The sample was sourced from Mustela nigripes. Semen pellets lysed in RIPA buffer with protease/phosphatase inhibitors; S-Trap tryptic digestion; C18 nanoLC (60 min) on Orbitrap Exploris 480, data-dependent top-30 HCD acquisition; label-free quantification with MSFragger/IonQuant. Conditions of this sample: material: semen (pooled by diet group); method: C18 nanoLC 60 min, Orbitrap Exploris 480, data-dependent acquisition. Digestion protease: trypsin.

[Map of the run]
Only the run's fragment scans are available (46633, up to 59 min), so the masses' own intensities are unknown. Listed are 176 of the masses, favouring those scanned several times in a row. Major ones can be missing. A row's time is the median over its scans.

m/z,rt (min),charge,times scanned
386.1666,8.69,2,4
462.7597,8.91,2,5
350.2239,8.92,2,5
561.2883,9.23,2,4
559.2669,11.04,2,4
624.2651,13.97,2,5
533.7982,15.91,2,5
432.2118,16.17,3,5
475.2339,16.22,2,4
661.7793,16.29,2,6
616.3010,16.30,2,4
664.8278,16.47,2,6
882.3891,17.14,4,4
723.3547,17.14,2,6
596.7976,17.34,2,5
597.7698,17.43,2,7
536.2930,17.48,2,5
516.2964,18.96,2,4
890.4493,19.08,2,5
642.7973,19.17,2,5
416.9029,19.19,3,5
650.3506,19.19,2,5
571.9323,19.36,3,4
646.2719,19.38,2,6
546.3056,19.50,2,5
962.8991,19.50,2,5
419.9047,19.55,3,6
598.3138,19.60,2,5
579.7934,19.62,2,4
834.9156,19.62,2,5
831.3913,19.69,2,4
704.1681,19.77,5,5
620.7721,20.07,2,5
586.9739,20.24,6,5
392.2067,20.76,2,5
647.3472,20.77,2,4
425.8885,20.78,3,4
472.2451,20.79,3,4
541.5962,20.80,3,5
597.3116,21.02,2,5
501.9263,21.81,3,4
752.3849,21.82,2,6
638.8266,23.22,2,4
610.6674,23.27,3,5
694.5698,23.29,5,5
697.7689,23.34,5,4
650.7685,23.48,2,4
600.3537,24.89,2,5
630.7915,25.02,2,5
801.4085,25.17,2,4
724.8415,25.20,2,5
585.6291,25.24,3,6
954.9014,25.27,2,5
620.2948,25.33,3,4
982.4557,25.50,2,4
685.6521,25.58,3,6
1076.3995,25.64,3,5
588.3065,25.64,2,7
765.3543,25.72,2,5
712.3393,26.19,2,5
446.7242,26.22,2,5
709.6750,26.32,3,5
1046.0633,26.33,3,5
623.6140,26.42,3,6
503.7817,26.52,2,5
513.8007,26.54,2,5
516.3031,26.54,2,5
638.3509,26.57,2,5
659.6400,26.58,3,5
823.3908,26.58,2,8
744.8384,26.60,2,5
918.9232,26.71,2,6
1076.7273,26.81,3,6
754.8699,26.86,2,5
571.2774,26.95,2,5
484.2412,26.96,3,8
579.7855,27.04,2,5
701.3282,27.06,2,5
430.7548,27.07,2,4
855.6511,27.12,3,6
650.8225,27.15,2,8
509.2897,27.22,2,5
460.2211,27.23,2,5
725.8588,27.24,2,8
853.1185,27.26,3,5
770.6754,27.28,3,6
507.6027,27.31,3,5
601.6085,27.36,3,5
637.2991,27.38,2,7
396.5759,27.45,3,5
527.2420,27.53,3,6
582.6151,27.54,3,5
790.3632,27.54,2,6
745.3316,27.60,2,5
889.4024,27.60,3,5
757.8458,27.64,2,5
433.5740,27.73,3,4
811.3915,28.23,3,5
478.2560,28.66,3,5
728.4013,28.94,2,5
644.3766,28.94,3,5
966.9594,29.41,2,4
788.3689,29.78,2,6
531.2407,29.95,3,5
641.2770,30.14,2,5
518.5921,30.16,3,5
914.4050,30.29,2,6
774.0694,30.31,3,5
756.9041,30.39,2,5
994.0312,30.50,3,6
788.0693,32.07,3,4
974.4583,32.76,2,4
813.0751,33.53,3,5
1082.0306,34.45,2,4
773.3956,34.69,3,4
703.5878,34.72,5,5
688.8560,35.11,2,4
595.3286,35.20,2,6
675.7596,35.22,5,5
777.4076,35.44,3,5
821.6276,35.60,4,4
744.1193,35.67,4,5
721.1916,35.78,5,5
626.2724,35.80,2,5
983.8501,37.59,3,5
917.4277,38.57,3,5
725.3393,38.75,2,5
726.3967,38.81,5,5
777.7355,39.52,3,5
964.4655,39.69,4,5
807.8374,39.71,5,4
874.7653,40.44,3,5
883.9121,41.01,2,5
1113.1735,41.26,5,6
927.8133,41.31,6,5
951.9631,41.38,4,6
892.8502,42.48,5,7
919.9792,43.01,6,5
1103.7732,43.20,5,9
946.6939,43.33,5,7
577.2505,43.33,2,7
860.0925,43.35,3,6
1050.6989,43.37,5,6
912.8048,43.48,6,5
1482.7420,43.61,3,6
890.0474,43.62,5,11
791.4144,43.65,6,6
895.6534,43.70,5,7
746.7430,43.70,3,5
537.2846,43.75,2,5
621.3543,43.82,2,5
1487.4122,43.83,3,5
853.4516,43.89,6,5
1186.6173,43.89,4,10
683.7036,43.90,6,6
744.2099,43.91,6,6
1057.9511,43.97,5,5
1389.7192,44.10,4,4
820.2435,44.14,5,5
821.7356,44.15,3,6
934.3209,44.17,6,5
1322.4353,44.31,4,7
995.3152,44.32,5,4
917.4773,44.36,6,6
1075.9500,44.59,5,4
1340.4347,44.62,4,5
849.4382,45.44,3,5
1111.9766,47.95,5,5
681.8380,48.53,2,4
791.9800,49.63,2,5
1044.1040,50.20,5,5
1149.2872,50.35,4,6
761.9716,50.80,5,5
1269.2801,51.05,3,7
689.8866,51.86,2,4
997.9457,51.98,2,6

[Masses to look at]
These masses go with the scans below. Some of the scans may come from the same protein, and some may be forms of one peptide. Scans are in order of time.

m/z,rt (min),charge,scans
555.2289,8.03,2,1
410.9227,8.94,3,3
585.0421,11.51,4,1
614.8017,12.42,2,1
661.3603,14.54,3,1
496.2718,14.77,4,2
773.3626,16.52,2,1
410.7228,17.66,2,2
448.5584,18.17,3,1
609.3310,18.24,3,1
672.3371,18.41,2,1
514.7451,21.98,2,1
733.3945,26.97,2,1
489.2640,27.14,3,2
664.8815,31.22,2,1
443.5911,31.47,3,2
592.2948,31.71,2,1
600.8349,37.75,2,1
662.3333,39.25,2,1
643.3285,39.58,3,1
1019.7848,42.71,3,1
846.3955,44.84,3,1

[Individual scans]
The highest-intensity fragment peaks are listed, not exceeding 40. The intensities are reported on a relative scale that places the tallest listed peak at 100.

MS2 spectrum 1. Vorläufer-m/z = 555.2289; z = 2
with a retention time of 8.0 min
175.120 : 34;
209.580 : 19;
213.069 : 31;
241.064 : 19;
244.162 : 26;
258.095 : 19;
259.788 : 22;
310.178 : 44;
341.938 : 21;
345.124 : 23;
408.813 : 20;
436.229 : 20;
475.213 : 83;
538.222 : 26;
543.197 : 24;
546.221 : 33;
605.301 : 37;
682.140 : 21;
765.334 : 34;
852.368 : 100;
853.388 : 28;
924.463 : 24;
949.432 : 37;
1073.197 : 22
Interpretation: C(cam)PSC(cam)GTHYK
Probability: 99%
Close rivals: nothing close
Source protein: Cytochrome c oxidase subunit 5B, mitochondrial (COX5B, M3YIS8, Mustela putorius)
Peak annotations:
y7	852.368
y8^2+	475.213
y2	310.178
y5	605.301
y8	949.432
y6	765.334
p-H2O^2+	546.221
b3	345.124
b2	258.095

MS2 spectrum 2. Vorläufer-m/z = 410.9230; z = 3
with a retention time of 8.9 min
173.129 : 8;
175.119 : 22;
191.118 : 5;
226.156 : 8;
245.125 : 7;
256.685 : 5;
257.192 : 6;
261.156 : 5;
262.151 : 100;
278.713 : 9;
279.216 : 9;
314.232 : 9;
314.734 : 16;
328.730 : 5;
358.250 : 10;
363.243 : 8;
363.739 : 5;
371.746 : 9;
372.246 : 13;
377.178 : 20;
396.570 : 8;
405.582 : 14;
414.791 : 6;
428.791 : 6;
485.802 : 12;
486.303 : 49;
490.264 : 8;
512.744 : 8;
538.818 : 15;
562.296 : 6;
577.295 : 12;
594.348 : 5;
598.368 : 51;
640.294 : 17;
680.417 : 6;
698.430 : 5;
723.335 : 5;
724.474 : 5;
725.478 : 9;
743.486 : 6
Interpretation: LFGGLVLDIKR
Probability: 90%
Close rivals: nothing close
Source protein: Anion exchange protein (SLC4A8, M3Y919, Mustela putorius)
Peak annotations:
y1	175.119
y6^2+	372.246
y9^2+	485.802
y6-H2O	725.478
y6-H2O^2+	363.243
y6	743.486
y7^2+	428.791
b2	261.156

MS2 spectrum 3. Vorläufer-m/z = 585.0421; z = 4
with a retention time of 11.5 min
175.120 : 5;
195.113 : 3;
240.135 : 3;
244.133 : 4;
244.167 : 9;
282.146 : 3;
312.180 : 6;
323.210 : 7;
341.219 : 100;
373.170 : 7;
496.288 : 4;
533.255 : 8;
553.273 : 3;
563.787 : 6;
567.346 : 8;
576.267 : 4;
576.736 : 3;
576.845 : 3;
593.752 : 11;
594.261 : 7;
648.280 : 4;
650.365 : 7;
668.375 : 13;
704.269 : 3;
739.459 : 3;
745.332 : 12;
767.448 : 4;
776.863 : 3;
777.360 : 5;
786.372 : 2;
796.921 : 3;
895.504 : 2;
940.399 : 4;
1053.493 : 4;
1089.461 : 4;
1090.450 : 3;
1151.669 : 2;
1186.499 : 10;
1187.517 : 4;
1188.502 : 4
Interpretation: RPLEATVQQKPPSC(cam)PDC(cam)TPR
Probability: 99%
Close rivals: nothing close
Source protein: Chromosome 7 open reading frame 31 (SPMIP4, M3XZB3, Mustela putorius)
Peak annotations:
b6	668.375
y6	745.332
y10^2+	593.752
y10	1186.499
y4	533.255
b6-H2O	650.365
y6^2+	373.170
int. KPP	323.210
y1	175.120
y13-NH3^2+	777.360
y5	648.280
b7	767.448
b4	496.288
y9	1089.461
b14^2+	796.921
int. PPS	282.146
b4-NH3^2+	240.135
y13-H2O^2+	776.863
b8	895.504
b10	1151.669

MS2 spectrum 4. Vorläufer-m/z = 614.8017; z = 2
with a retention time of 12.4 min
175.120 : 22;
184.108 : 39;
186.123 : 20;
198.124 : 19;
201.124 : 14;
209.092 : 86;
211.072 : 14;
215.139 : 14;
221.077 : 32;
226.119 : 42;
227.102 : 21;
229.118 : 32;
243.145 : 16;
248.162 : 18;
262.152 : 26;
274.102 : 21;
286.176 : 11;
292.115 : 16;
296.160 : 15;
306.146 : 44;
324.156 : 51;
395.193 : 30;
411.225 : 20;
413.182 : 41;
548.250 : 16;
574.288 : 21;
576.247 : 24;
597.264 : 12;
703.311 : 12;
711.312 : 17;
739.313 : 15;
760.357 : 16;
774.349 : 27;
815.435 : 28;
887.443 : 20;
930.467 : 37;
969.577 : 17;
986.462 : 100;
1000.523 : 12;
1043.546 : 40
Interpretation: NKPEWYYTK
Probability: 99%
Close rivals: nothing close
Source protein: Glutathione S-transferase omega (LOC101683542, A0A8U0MP82, Mustela putorius)
Peak annotations:
y7	986.462
b2-NH3	226.119
int. PEW	413.182
int. PEWY	576.247
y4	574.288
y3	411.225
y2	248.162
b2	243.145
int. PEWYY	739.313

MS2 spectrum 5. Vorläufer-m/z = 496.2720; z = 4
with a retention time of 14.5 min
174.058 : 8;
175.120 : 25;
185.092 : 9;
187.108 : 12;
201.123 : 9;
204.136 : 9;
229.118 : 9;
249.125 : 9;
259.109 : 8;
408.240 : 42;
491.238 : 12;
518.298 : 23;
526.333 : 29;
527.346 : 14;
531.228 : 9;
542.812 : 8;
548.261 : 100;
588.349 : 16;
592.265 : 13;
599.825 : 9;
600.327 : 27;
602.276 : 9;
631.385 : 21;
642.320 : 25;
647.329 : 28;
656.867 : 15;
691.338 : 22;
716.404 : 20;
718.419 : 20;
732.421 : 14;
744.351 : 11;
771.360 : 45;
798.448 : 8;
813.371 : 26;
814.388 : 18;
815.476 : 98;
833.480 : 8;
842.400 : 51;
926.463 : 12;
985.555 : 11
Interpretation: AAAGTKEDPNLVPSITNKR
Probability: 90%
Close rivals: nothing close
Source protein: Cytochrome c oxidase subunit 5B, mitochondrial (COX5B, M3YIS8, Mustela putorius)
Peak annotations:
y7	815.476
y7^2+	408.240
y1	175.120
y4	518.298
y5	631.385
y6	718.419
b8	744.351
y7-NH3	798.448
Probable co-eluting peptide: ERQLDEAVGNMAR, charge 3, m/z 496.91; its peaks: y4 491.238, y5 548.261, b5 642.320, y6 647.329, b6 771.360, b7 842.400

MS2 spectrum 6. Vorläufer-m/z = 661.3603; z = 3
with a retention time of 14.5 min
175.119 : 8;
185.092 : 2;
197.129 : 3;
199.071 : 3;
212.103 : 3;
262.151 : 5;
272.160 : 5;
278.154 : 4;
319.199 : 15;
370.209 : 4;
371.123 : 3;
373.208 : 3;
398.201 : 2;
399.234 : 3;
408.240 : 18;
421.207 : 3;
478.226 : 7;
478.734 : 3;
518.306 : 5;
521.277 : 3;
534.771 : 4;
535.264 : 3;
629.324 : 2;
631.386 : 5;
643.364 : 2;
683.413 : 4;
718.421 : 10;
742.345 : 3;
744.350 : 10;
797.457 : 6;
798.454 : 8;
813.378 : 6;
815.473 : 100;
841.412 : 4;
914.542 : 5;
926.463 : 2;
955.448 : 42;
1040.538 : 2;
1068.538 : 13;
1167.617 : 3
Same neutral mass as scan 5, at another charge and at about the same time. Recurring here: scan 5's b8, y1, y4, y5, y6, y7 and y7^2+.
Interpretation: AAAGTKEDPNLVPSITNKR
Probability: 99%
Close rivals: nothing close
Source protein: Cytochrome c oxidase subunit 5B, mitochondrial (COX5B, M3YIS8, Mustela putorius)
Peak annotations:
y7	815.473
b10	955.448
y7^2+	408.240
b11	1068.538
b8	744.350
y6	718.421
y1	175.119
y7-NH3	798.454
b10^2+	478.226
y7-H2O	797.457
y5	631.386
y8	914.542
y4	518.306
b11^2+	534.771
b9	841.412
b9^2+	421.207
int. PN	212.103
int. VP	197.129
b12	1167.617
y7-H2O^2+	399.234
b7	629.324
a11	1040.538
int. PS	185.092

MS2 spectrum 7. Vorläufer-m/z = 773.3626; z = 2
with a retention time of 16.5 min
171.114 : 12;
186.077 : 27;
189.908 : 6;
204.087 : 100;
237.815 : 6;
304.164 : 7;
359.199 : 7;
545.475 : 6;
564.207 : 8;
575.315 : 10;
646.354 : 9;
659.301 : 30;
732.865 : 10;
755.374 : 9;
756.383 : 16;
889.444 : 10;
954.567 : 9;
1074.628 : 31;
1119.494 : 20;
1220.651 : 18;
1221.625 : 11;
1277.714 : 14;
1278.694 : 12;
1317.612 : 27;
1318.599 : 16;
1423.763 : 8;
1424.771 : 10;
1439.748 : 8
Interpretation: GGIPTDDDQATGLER picked at isotope +1
Probability: 90%
Close rivals: nothing close
Source protein: Cytochrome c oxidase subunit 5B, mitochondrial (COX5B, M3YIS8, Mustela putorius)
Peak annotations:
y12^2+	659.301
y12	1317.612
y10	1119.494
y5	575.315
y8	889.444
y6	646.354
y2	304.164

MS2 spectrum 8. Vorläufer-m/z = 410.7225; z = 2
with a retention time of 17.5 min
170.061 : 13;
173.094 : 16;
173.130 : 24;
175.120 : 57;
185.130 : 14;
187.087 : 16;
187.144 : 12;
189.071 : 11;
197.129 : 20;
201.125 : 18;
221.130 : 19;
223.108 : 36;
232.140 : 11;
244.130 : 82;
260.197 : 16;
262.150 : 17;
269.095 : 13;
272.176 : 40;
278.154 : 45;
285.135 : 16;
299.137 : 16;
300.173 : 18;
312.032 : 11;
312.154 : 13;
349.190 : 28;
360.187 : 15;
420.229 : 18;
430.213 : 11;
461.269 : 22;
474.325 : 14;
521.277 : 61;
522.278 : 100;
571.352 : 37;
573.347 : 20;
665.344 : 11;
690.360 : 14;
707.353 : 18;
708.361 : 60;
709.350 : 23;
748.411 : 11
Interpretation: LWTAAMK
Probability: 90%
Close rivals: nothing close
Source protein: Glutathione S-transferase omega (LOC101683542, A0A8U0MP82, Mustela putorius)
Peak annotations:
int. TAA	244.130
y5	521.277
y2	278.154
a2	272.176
y3	349.190
b2	300.173
y6	707.353
y4	420.229
int. WTAA	430.213

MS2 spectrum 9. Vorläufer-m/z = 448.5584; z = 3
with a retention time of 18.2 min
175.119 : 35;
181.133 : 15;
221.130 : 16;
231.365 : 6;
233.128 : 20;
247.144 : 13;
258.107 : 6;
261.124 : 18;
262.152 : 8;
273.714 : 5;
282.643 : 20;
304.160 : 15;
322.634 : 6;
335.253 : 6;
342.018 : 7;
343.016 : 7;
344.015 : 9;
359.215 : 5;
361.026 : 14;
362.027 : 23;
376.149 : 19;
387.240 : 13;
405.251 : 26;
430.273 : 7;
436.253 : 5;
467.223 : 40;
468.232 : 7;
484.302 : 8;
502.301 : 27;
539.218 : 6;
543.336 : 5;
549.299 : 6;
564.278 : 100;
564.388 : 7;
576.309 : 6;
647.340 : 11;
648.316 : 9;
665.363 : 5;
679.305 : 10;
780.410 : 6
Interpretation: KLYPYDPYER
Probability: 99%
Close rivals: nothing close
Source protein: Glutathione S-transferase omega (LOC101683542, A0A8U0MP82, Mustela putorius)
Peak annotations:
y4	564.278
y3	467.223
y1	175.119
b4	502.301
b3	405.251
y4^2+	282.643
int. YP-CO	233.128
int. PYD	376.149
int. YP	261.124
y2	304.160
b3-H2O	387.240
y5	679.305
b4-H2O	484.302
int. YPYD	539.218
b5	665.363

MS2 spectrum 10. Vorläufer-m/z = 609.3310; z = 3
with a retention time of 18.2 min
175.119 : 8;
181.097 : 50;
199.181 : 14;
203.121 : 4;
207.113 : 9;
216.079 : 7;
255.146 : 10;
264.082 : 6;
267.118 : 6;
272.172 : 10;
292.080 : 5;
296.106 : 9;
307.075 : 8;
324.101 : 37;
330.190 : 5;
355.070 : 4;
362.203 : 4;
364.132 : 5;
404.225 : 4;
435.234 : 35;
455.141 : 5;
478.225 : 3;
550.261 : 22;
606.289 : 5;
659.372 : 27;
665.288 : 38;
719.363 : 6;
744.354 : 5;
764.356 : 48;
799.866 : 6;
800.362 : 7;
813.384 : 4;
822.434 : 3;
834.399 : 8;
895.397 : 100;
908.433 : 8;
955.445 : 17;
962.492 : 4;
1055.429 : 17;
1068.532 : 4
Compared with scan 5, this peptide measures about 156.09 Da lighter. Recurring here: that scan's b8. Moved by the same mass, divided by the ion's charge: scan 5's y4 to 362.203 (y3 here), y7^2+ to 330.190 (y6^2+ here).
Interpretation: AAAGTKEDPNLVPSITNK
Probability: 55%
Close rivals: nothing close
Source protein: Cytochrome c oxidase subunit 5B, mitochondrial (COX5B, M3YIS8, Mustela putorius), if the peptide is right
Peak annotations:
y6	659.372
b10	955.445
y6^2+	330.190
b8	744.354
y3	362.203
b11	1068.532
b10^2+	478.225
Probable co-eluting peptide: YC(cam)MVDDYPR, charge 2, m/z 609.75; its peaks: y1 175.119, y2 272.172, b2 324.101, y3 435.234, b3 455.141, y4 550.261, y5 665.288, y6 764.356, y7 895.397, y8 1055.429

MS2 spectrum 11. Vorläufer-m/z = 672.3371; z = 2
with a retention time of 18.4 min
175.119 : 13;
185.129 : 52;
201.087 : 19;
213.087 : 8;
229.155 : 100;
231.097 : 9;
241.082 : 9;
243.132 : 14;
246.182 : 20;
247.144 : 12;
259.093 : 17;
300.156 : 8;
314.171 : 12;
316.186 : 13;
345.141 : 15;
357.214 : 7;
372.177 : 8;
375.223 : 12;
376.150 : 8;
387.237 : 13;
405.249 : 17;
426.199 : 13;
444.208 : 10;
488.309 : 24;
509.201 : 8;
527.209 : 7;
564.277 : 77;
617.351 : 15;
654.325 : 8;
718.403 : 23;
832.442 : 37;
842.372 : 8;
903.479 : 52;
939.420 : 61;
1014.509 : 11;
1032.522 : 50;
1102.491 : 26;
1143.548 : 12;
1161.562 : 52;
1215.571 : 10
The same neutral mass as scan 9, at another charge and at about the same time. Recurring here: scan 9's b3, y1 and y4.
Interpretation: KLYPYDPYER
Probability: 99%
Close rivals: nothing close
Source protein: Glutathione S-transferase omega (LOC101683542, A0A8U0MP82, Mustela putorius)
Peak annotations:
y4	564.277
y7	939.420
y8	1102.491
b3	405.249
b3-H2O	387.237
y1	175.119
y9	1215.571
y6	842.372
int. PYD	376.150

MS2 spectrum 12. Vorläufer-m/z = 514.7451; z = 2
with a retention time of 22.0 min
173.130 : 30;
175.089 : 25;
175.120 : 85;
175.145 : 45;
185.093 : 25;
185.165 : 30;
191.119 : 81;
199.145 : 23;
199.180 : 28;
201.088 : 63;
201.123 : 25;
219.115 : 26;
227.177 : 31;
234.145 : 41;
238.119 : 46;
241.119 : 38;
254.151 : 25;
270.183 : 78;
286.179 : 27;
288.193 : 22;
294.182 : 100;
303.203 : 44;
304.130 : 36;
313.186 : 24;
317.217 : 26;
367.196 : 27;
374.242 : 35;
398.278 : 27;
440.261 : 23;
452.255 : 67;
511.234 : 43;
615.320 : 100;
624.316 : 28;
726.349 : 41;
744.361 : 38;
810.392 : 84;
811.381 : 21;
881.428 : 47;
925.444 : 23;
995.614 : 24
Interpretation: FAGEIC(cam)GFK
Probability: 75%
Close rivals: nothing close
Source protein: Calsyntenin-1 (M1EIH4, Mustela putorius), if the peptide is right
Peak annotations:
y2	294.182
y7	810.392
a2	191.119
y8	881.428
y4	511.234
y5	624.316
b2	219.115

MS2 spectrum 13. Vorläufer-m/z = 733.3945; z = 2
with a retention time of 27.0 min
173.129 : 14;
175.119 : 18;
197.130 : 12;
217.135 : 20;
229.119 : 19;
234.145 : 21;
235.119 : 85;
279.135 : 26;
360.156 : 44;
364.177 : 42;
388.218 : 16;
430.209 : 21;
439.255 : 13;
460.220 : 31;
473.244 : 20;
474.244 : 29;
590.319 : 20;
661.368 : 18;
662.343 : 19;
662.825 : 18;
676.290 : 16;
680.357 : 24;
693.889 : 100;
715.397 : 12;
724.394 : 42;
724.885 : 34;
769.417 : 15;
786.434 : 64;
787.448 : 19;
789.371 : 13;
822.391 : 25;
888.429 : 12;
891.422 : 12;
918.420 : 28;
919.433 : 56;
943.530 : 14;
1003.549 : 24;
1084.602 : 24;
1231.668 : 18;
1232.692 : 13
Interpretation: HPFGQIPVLENSK
Probability: 90%
Close rivals: nothing close
Source protein: Glutathione S-transferase omega (LOC101683542, A0A8U0MP82, Mustela putorius)
Peak annotations:
b2	235.119
y7	786.434
b3-H2O	364.177
p-H2O^2+	724.394
p-NH3^2+	724.885
b6	680.357
y10	1084.602
y2	234.145
int. PFGQ	430.209
y5	590.319
b6-H2O	662.343
y11	1231.668
y7-NH3	769.417
int. PVLE	439.255

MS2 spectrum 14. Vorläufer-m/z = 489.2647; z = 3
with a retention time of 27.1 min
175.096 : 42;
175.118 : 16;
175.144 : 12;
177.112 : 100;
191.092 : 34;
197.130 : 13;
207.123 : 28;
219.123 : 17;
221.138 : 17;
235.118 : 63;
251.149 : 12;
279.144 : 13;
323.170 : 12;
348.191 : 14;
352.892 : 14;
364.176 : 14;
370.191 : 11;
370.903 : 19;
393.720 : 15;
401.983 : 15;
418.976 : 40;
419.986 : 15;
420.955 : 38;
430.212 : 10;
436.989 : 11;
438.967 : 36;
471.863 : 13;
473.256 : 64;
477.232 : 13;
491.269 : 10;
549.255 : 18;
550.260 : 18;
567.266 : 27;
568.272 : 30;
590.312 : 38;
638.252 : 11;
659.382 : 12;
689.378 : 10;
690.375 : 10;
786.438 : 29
Same neutral mass as scan 13, at another charge and at about the same time. Shared peaks include scan 13's b2, y5 and y7.
Interpretation: HPFGQIPVLENSK
Probability: 99%
Close rivals: nothing close
Source protein: Glutathione S-transferase omega (LOC101683542, A0A8U0MP82, Mustela putorius)
Peak annotations:
b2	235.118
y5	590.312
y7	786.438
a2	207.123
b5	567.266
b5-H2O	549.255
y7^2+	393.720
y3	348.191
b3-H2O	364.176
y4	477.232
y6	689.378

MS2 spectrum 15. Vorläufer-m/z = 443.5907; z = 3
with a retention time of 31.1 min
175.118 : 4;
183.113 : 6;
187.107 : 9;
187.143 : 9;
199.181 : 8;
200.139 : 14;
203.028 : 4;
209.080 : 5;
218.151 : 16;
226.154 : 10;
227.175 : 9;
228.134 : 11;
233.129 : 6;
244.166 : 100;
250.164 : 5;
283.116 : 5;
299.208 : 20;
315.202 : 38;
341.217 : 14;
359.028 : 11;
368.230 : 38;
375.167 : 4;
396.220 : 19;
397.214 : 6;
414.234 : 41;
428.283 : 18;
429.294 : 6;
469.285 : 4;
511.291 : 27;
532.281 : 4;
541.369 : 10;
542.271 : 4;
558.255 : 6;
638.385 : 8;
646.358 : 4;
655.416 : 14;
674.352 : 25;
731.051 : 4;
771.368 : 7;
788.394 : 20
Interpretation: KGLDPYNLLAPK
Probability: 99%
Close rivals: nothing close
Source protein: Cytochrome c oxidase subunit 5B, mitochondrial (COX5B, M3YIS8, Mustela putorius)
Peak annotations:
y2	244.166
b4	414.234
y3	315.202
b5	511.291
b6	674.352
b3	299.208
b7	788.394
b4-H2O	396.220
y4	428.283
int. NL-CO	200.139
int. NLL	341.217
y6	655.416
int. NL	228.134
y5	541.369
y2-H2O	226.154
int. LL	227.175
y6-NH3	638.385
int. LL-CO	199.181
b7-NH3	771.368
b4-NH3	397.214
a6	646.358
int. PYN	375.167

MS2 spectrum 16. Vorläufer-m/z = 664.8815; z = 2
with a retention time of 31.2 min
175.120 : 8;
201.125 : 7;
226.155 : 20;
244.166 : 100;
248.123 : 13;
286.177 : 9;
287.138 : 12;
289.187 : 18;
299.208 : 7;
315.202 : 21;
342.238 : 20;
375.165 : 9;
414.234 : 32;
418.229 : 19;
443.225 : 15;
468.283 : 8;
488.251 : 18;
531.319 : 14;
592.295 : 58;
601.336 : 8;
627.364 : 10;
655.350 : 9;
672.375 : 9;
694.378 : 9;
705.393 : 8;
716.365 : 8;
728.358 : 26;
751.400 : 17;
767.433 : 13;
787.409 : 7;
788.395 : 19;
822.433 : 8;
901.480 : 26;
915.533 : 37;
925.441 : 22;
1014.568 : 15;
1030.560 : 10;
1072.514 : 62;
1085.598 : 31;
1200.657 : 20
The same neutral mass as scan 15, in a different charge state and at about the same time. Shared peaks include scan 15's b3, b4, b7, y2 and y3.
Interpretation: KGLDPYNLLAPK
Probability: 99%
Close rivals: nothing close
Source protein: Cytochrome c oxidase subunit 5B, mitochondrial (COX5B, M3YIS8, Mustela putorius)
Peak annotations:
y2	244.166
y8	915.533
b4	414.234
b10	1085.598
b8	901.480
y3	315.202
y2-H2O	226.155
y11	1200.657
b7	788.395
int. PYNL	488.251
b9	1014.568
y9	1030.560
int. PYNLLA	672.375
int. PYN	375.165
int. PYNLL	601.336
b3	299.208

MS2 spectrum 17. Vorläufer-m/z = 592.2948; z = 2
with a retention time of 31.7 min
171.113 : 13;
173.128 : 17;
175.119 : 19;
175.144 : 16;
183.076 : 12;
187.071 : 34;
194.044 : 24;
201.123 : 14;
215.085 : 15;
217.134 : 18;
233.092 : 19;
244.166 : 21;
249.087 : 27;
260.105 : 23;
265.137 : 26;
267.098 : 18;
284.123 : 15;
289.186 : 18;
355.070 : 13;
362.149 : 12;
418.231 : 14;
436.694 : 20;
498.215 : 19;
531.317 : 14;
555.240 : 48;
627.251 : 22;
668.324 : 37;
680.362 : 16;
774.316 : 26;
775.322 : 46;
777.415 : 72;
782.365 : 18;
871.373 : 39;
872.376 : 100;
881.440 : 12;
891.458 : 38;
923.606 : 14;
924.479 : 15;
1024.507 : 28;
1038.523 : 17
Interpretation: GAMFPTFTSPK
Probability: 90%
Close rivals: nothing close
Source protein: Chromosome 7 open reading frame 31 (SPMIP4, M3XZB3, Mustela putorius)
Peak annotations:
y7	777.415
b3	260.105
y2	244.166
y6	680.362
y8	924.479

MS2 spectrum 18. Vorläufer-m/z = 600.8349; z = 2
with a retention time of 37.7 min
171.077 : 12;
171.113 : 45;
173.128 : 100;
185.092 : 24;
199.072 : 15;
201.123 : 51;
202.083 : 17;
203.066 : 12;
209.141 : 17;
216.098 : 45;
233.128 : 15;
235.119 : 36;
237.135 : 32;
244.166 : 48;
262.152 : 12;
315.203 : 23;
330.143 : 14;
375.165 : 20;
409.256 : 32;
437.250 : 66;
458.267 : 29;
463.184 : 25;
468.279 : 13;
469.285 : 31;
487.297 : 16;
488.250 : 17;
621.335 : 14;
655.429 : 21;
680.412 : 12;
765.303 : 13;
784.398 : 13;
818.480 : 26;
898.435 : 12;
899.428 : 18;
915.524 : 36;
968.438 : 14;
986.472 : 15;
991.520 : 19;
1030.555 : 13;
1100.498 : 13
Against scan 16, this peptide measures about 128.09 Da lighter. Recurring here: scan 16's y2, y3, y8 and y9. Shifted by that mass: scan 16's b3 to 171.113 (b2 here).
Interpretation: GLDPYNLLAPK
Probability: 99%
Close rivals: nothing close
Source protein: Cytochrome c oxidase subunit 5B, mitochondrial (COX5B, M3YIS8, Mustela putorius)
Peak annotations:
y2	244.166
b2	171.113
y8	915.524
y8^2+	458.267
y7	818.480
y3	315.203
int. PYN	375.165
int. PYNL	488.250
y9	1030.555

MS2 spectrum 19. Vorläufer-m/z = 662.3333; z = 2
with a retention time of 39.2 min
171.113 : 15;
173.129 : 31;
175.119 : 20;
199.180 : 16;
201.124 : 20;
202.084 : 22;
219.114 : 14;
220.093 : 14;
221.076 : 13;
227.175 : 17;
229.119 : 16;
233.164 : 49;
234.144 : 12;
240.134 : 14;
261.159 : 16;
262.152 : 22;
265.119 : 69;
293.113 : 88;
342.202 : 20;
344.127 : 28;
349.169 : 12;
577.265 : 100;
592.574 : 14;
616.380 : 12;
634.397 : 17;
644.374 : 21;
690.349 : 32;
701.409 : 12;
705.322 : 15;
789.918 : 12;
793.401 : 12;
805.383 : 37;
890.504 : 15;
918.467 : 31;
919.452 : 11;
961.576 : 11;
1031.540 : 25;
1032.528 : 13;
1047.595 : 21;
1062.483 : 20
Interpretation: YELLDLPMDSK
Probability: 90%
Close rivals: nothing close
Source protein: Chromosome 7 open reading frame 31 (SPMIP4, M3XZB3, Mustela putorius)
Peak annotations:
y5	577.265
b2	293.113
a2	265.119
y7	805.383
y6	690.349
y8	918.467
int. PMD	344.127
y9	1031.540
int. LD-CO	201.124
int. LLD	342.202
int. LL	227.175
int. LD	229.119
int. LL-CO	199.180
y3	349.169
y2	234.144

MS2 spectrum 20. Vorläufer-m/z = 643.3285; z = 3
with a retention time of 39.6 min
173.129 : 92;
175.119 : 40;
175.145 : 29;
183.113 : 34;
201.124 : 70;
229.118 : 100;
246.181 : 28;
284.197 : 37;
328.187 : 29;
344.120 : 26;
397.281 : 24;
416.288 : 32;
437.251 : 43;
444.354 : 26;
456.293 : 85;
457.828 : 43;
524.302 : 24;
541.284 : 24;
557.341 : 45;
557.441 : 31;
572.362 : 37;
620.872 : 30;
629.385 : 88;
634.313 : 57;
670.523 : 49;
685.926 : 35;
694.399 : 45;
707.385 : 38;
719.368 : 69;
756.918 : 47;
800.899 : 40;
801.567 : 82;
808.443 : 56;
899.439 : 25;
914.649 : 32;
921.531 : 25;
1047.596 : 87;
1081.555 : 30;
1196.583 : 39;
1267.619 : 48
Interpretation: LDVYGIADC(cam)LNHTPALR
Probability: 99%
Close rivals: nothing close
Source protein: Glutathione S-transferase omega (LOC101683542, A0A8U0MP82, Mustela putorius)
Peak annotations:
b2	229.118
y4	456.293
a2	201.124
y13^2+	719.368
y11^2+	634.313
y7	808.443
y11	1267.619
y5	557.341
y6	694.399
y1	175.119
y14^2+	800.899
y10	1196.583
y9	1081.555
b3	328.187
y16-NH3^2+	899.439
y8	921.531
y9^2+	541.284

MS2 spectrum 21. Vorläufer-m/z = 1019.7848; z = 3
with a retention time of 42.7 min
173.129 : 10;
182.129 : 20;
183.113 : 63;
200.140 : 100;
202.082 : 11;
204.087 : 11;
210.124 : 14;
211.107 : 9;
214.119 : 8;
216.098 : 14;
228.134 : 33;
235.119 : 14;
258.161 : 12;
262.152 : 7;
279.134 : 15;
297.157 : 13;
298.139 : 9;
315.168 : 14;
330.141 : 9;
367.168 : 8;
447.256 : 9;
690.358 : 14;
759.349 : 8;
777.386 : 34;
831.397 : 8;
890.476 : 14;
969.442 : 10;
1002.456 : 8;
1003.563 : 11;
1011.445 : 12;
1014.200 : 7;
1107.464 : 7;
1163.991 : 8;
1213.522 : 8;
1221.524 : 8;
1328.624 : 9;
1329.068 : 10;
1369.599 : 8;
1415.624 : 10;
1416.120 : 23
Interpretation: unassigned

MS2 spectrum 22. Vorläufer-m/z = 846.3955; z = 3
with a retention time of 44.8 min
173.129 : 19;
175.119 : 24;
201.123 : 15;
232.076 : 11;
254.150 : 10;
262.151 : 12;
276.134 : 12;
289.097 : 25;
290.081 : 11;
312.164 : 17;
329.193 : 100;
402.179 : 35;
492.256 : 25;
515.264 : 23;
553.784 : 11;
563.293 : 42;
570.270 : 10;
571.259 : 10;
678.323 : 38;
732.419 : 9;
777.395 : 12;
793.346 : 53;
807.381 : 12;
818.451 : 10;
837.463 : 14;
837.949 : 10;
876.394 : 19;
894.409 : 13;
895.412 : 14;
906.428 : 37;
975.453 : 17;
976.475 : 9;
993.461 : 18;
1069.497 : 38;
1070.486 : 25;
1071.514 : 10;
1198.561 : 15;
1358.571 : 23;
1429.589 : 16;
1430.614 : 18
Interpretation: C(cam)QLIYESVIAC(cam)EYLDDAYPGR picked at isotope +2
Probability: 99%
Close rivals: nothing close
Source protein: Glutathione S-transferase omega (LOC101683542, A0A8U0MP82, Mustela putorius)
Peak annotations:
y3	329.193
y7	793.346
y5	563.293
y9	1069.497
b5	678.323
y8	906.428
b3	402.179
b2	289.097
y4	492.256
y1	175.119
b4	515.264
y11	1358.571
b7-H2O	876.394
b8	993.461
y3-NH3	312.164
b8-H2O	975.453
y12	1429.589
b7 M+1	895.412
b7	894.409
b6	807.381
int. C(cam)E	290.081
int. AC(cam)	232.076

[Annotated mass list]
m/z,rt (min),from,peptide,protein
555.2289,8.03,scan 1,C(cam)PSC(cam)GTHYK,COX5B
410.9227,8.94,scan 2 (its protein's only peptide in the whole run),LFGGLVLDIKR,SLC4A8 (rests on one peptide)
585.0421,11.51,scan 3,RPLEATVQQKPPSC(cam)PDC(cam)TPR,SPMIP4
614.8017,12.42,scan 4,NKPEWYYTK,Glutathione S-transferase omega (A0A8U0MP82)
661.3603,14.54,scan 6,AAAGTKEDPNLVPSITNKR,COX5B
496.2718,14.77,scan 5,AAAGTKEDPNLVPSITNKR,COX5B
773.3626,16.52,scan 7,GGIPTDDDQATGLER picked at isotope +1,COX5B
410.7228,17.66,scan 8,LWTAAMK,Glutathione S-transferase omega (A0A8U0MP82)
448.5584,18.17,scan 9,KLYPYDPYER,Glutathione S-transferase omega (A0A8U0MP82)
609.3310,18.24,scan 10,AAAGTKEDPNLVPSITNK (uncertain),"COX5B, if the peptide is right"
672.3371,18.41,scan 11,KLYPYDPYER,Glutathione S-transferase omega (A0A8U0MP82)
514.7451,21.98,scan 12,FAGEIC(cam)GFK (uncertain),"Calsyntenin-1 (M1EIH4), if the peptide is right"
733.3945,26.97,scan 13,HPFGQIPVLENSK,Glutathione S-transferase omega (A0A8U0MP82)
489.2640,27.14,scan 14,HPFGQIPVLENSK,Glutathione S-transferase omega (A0A8U0MP82)
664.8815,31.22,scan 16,KGLDPYNLLAPK,COX5B
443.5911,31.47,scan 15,KGLDPYNLLAPK,COX5B
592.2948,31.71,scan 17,GAMFPTFTSPK,SPMIP4
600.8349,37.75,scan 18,GLDPYNLLAPK,COX5B
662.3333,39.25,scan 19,YELLDLPMDSK,SPMIP4
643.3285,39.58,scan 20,LDVYGIADC(cam)LNHTPALR,Glutathione S-transferase omega (A0A8U0MP82)
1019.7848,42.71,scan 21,unlabelled,-
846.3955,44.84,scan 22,C(cam)QLIYESVIAC(cam)EYLDDAYPGR picked at isotope +2,Glutathione S-transferase omega (A0A8U0MP82)

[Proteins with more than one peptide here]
- Scans 1, 5, 6, 7, 15, 16 and 18: 5 peptides of Cytochrome c oxidase subunit 5B, mitochondrial (COX5B, M3YIS8, Mustela putorius). These scans cover residues 35-49, 57-87 and 113-121 of its 129 residues. Scan 10 may belong here too.
- Scans 3, 17 and 19: 3 peptides of Chromosome 7 open reading frame 31 (SPMIP4, M3XZB3, Mustela putorius). These scans cover residues 157-167, 204-214 and 343-362 of its 589 residues.
- Scans 4, 8, 9, 11, 13, 14, 20 and 22: 6 peptides of Glutathione S-transferase omega (LOC101683542, A0A8U0MP82, Mustela putorius). These scans cover residues 57-109 and 184-207 of its 243 residues.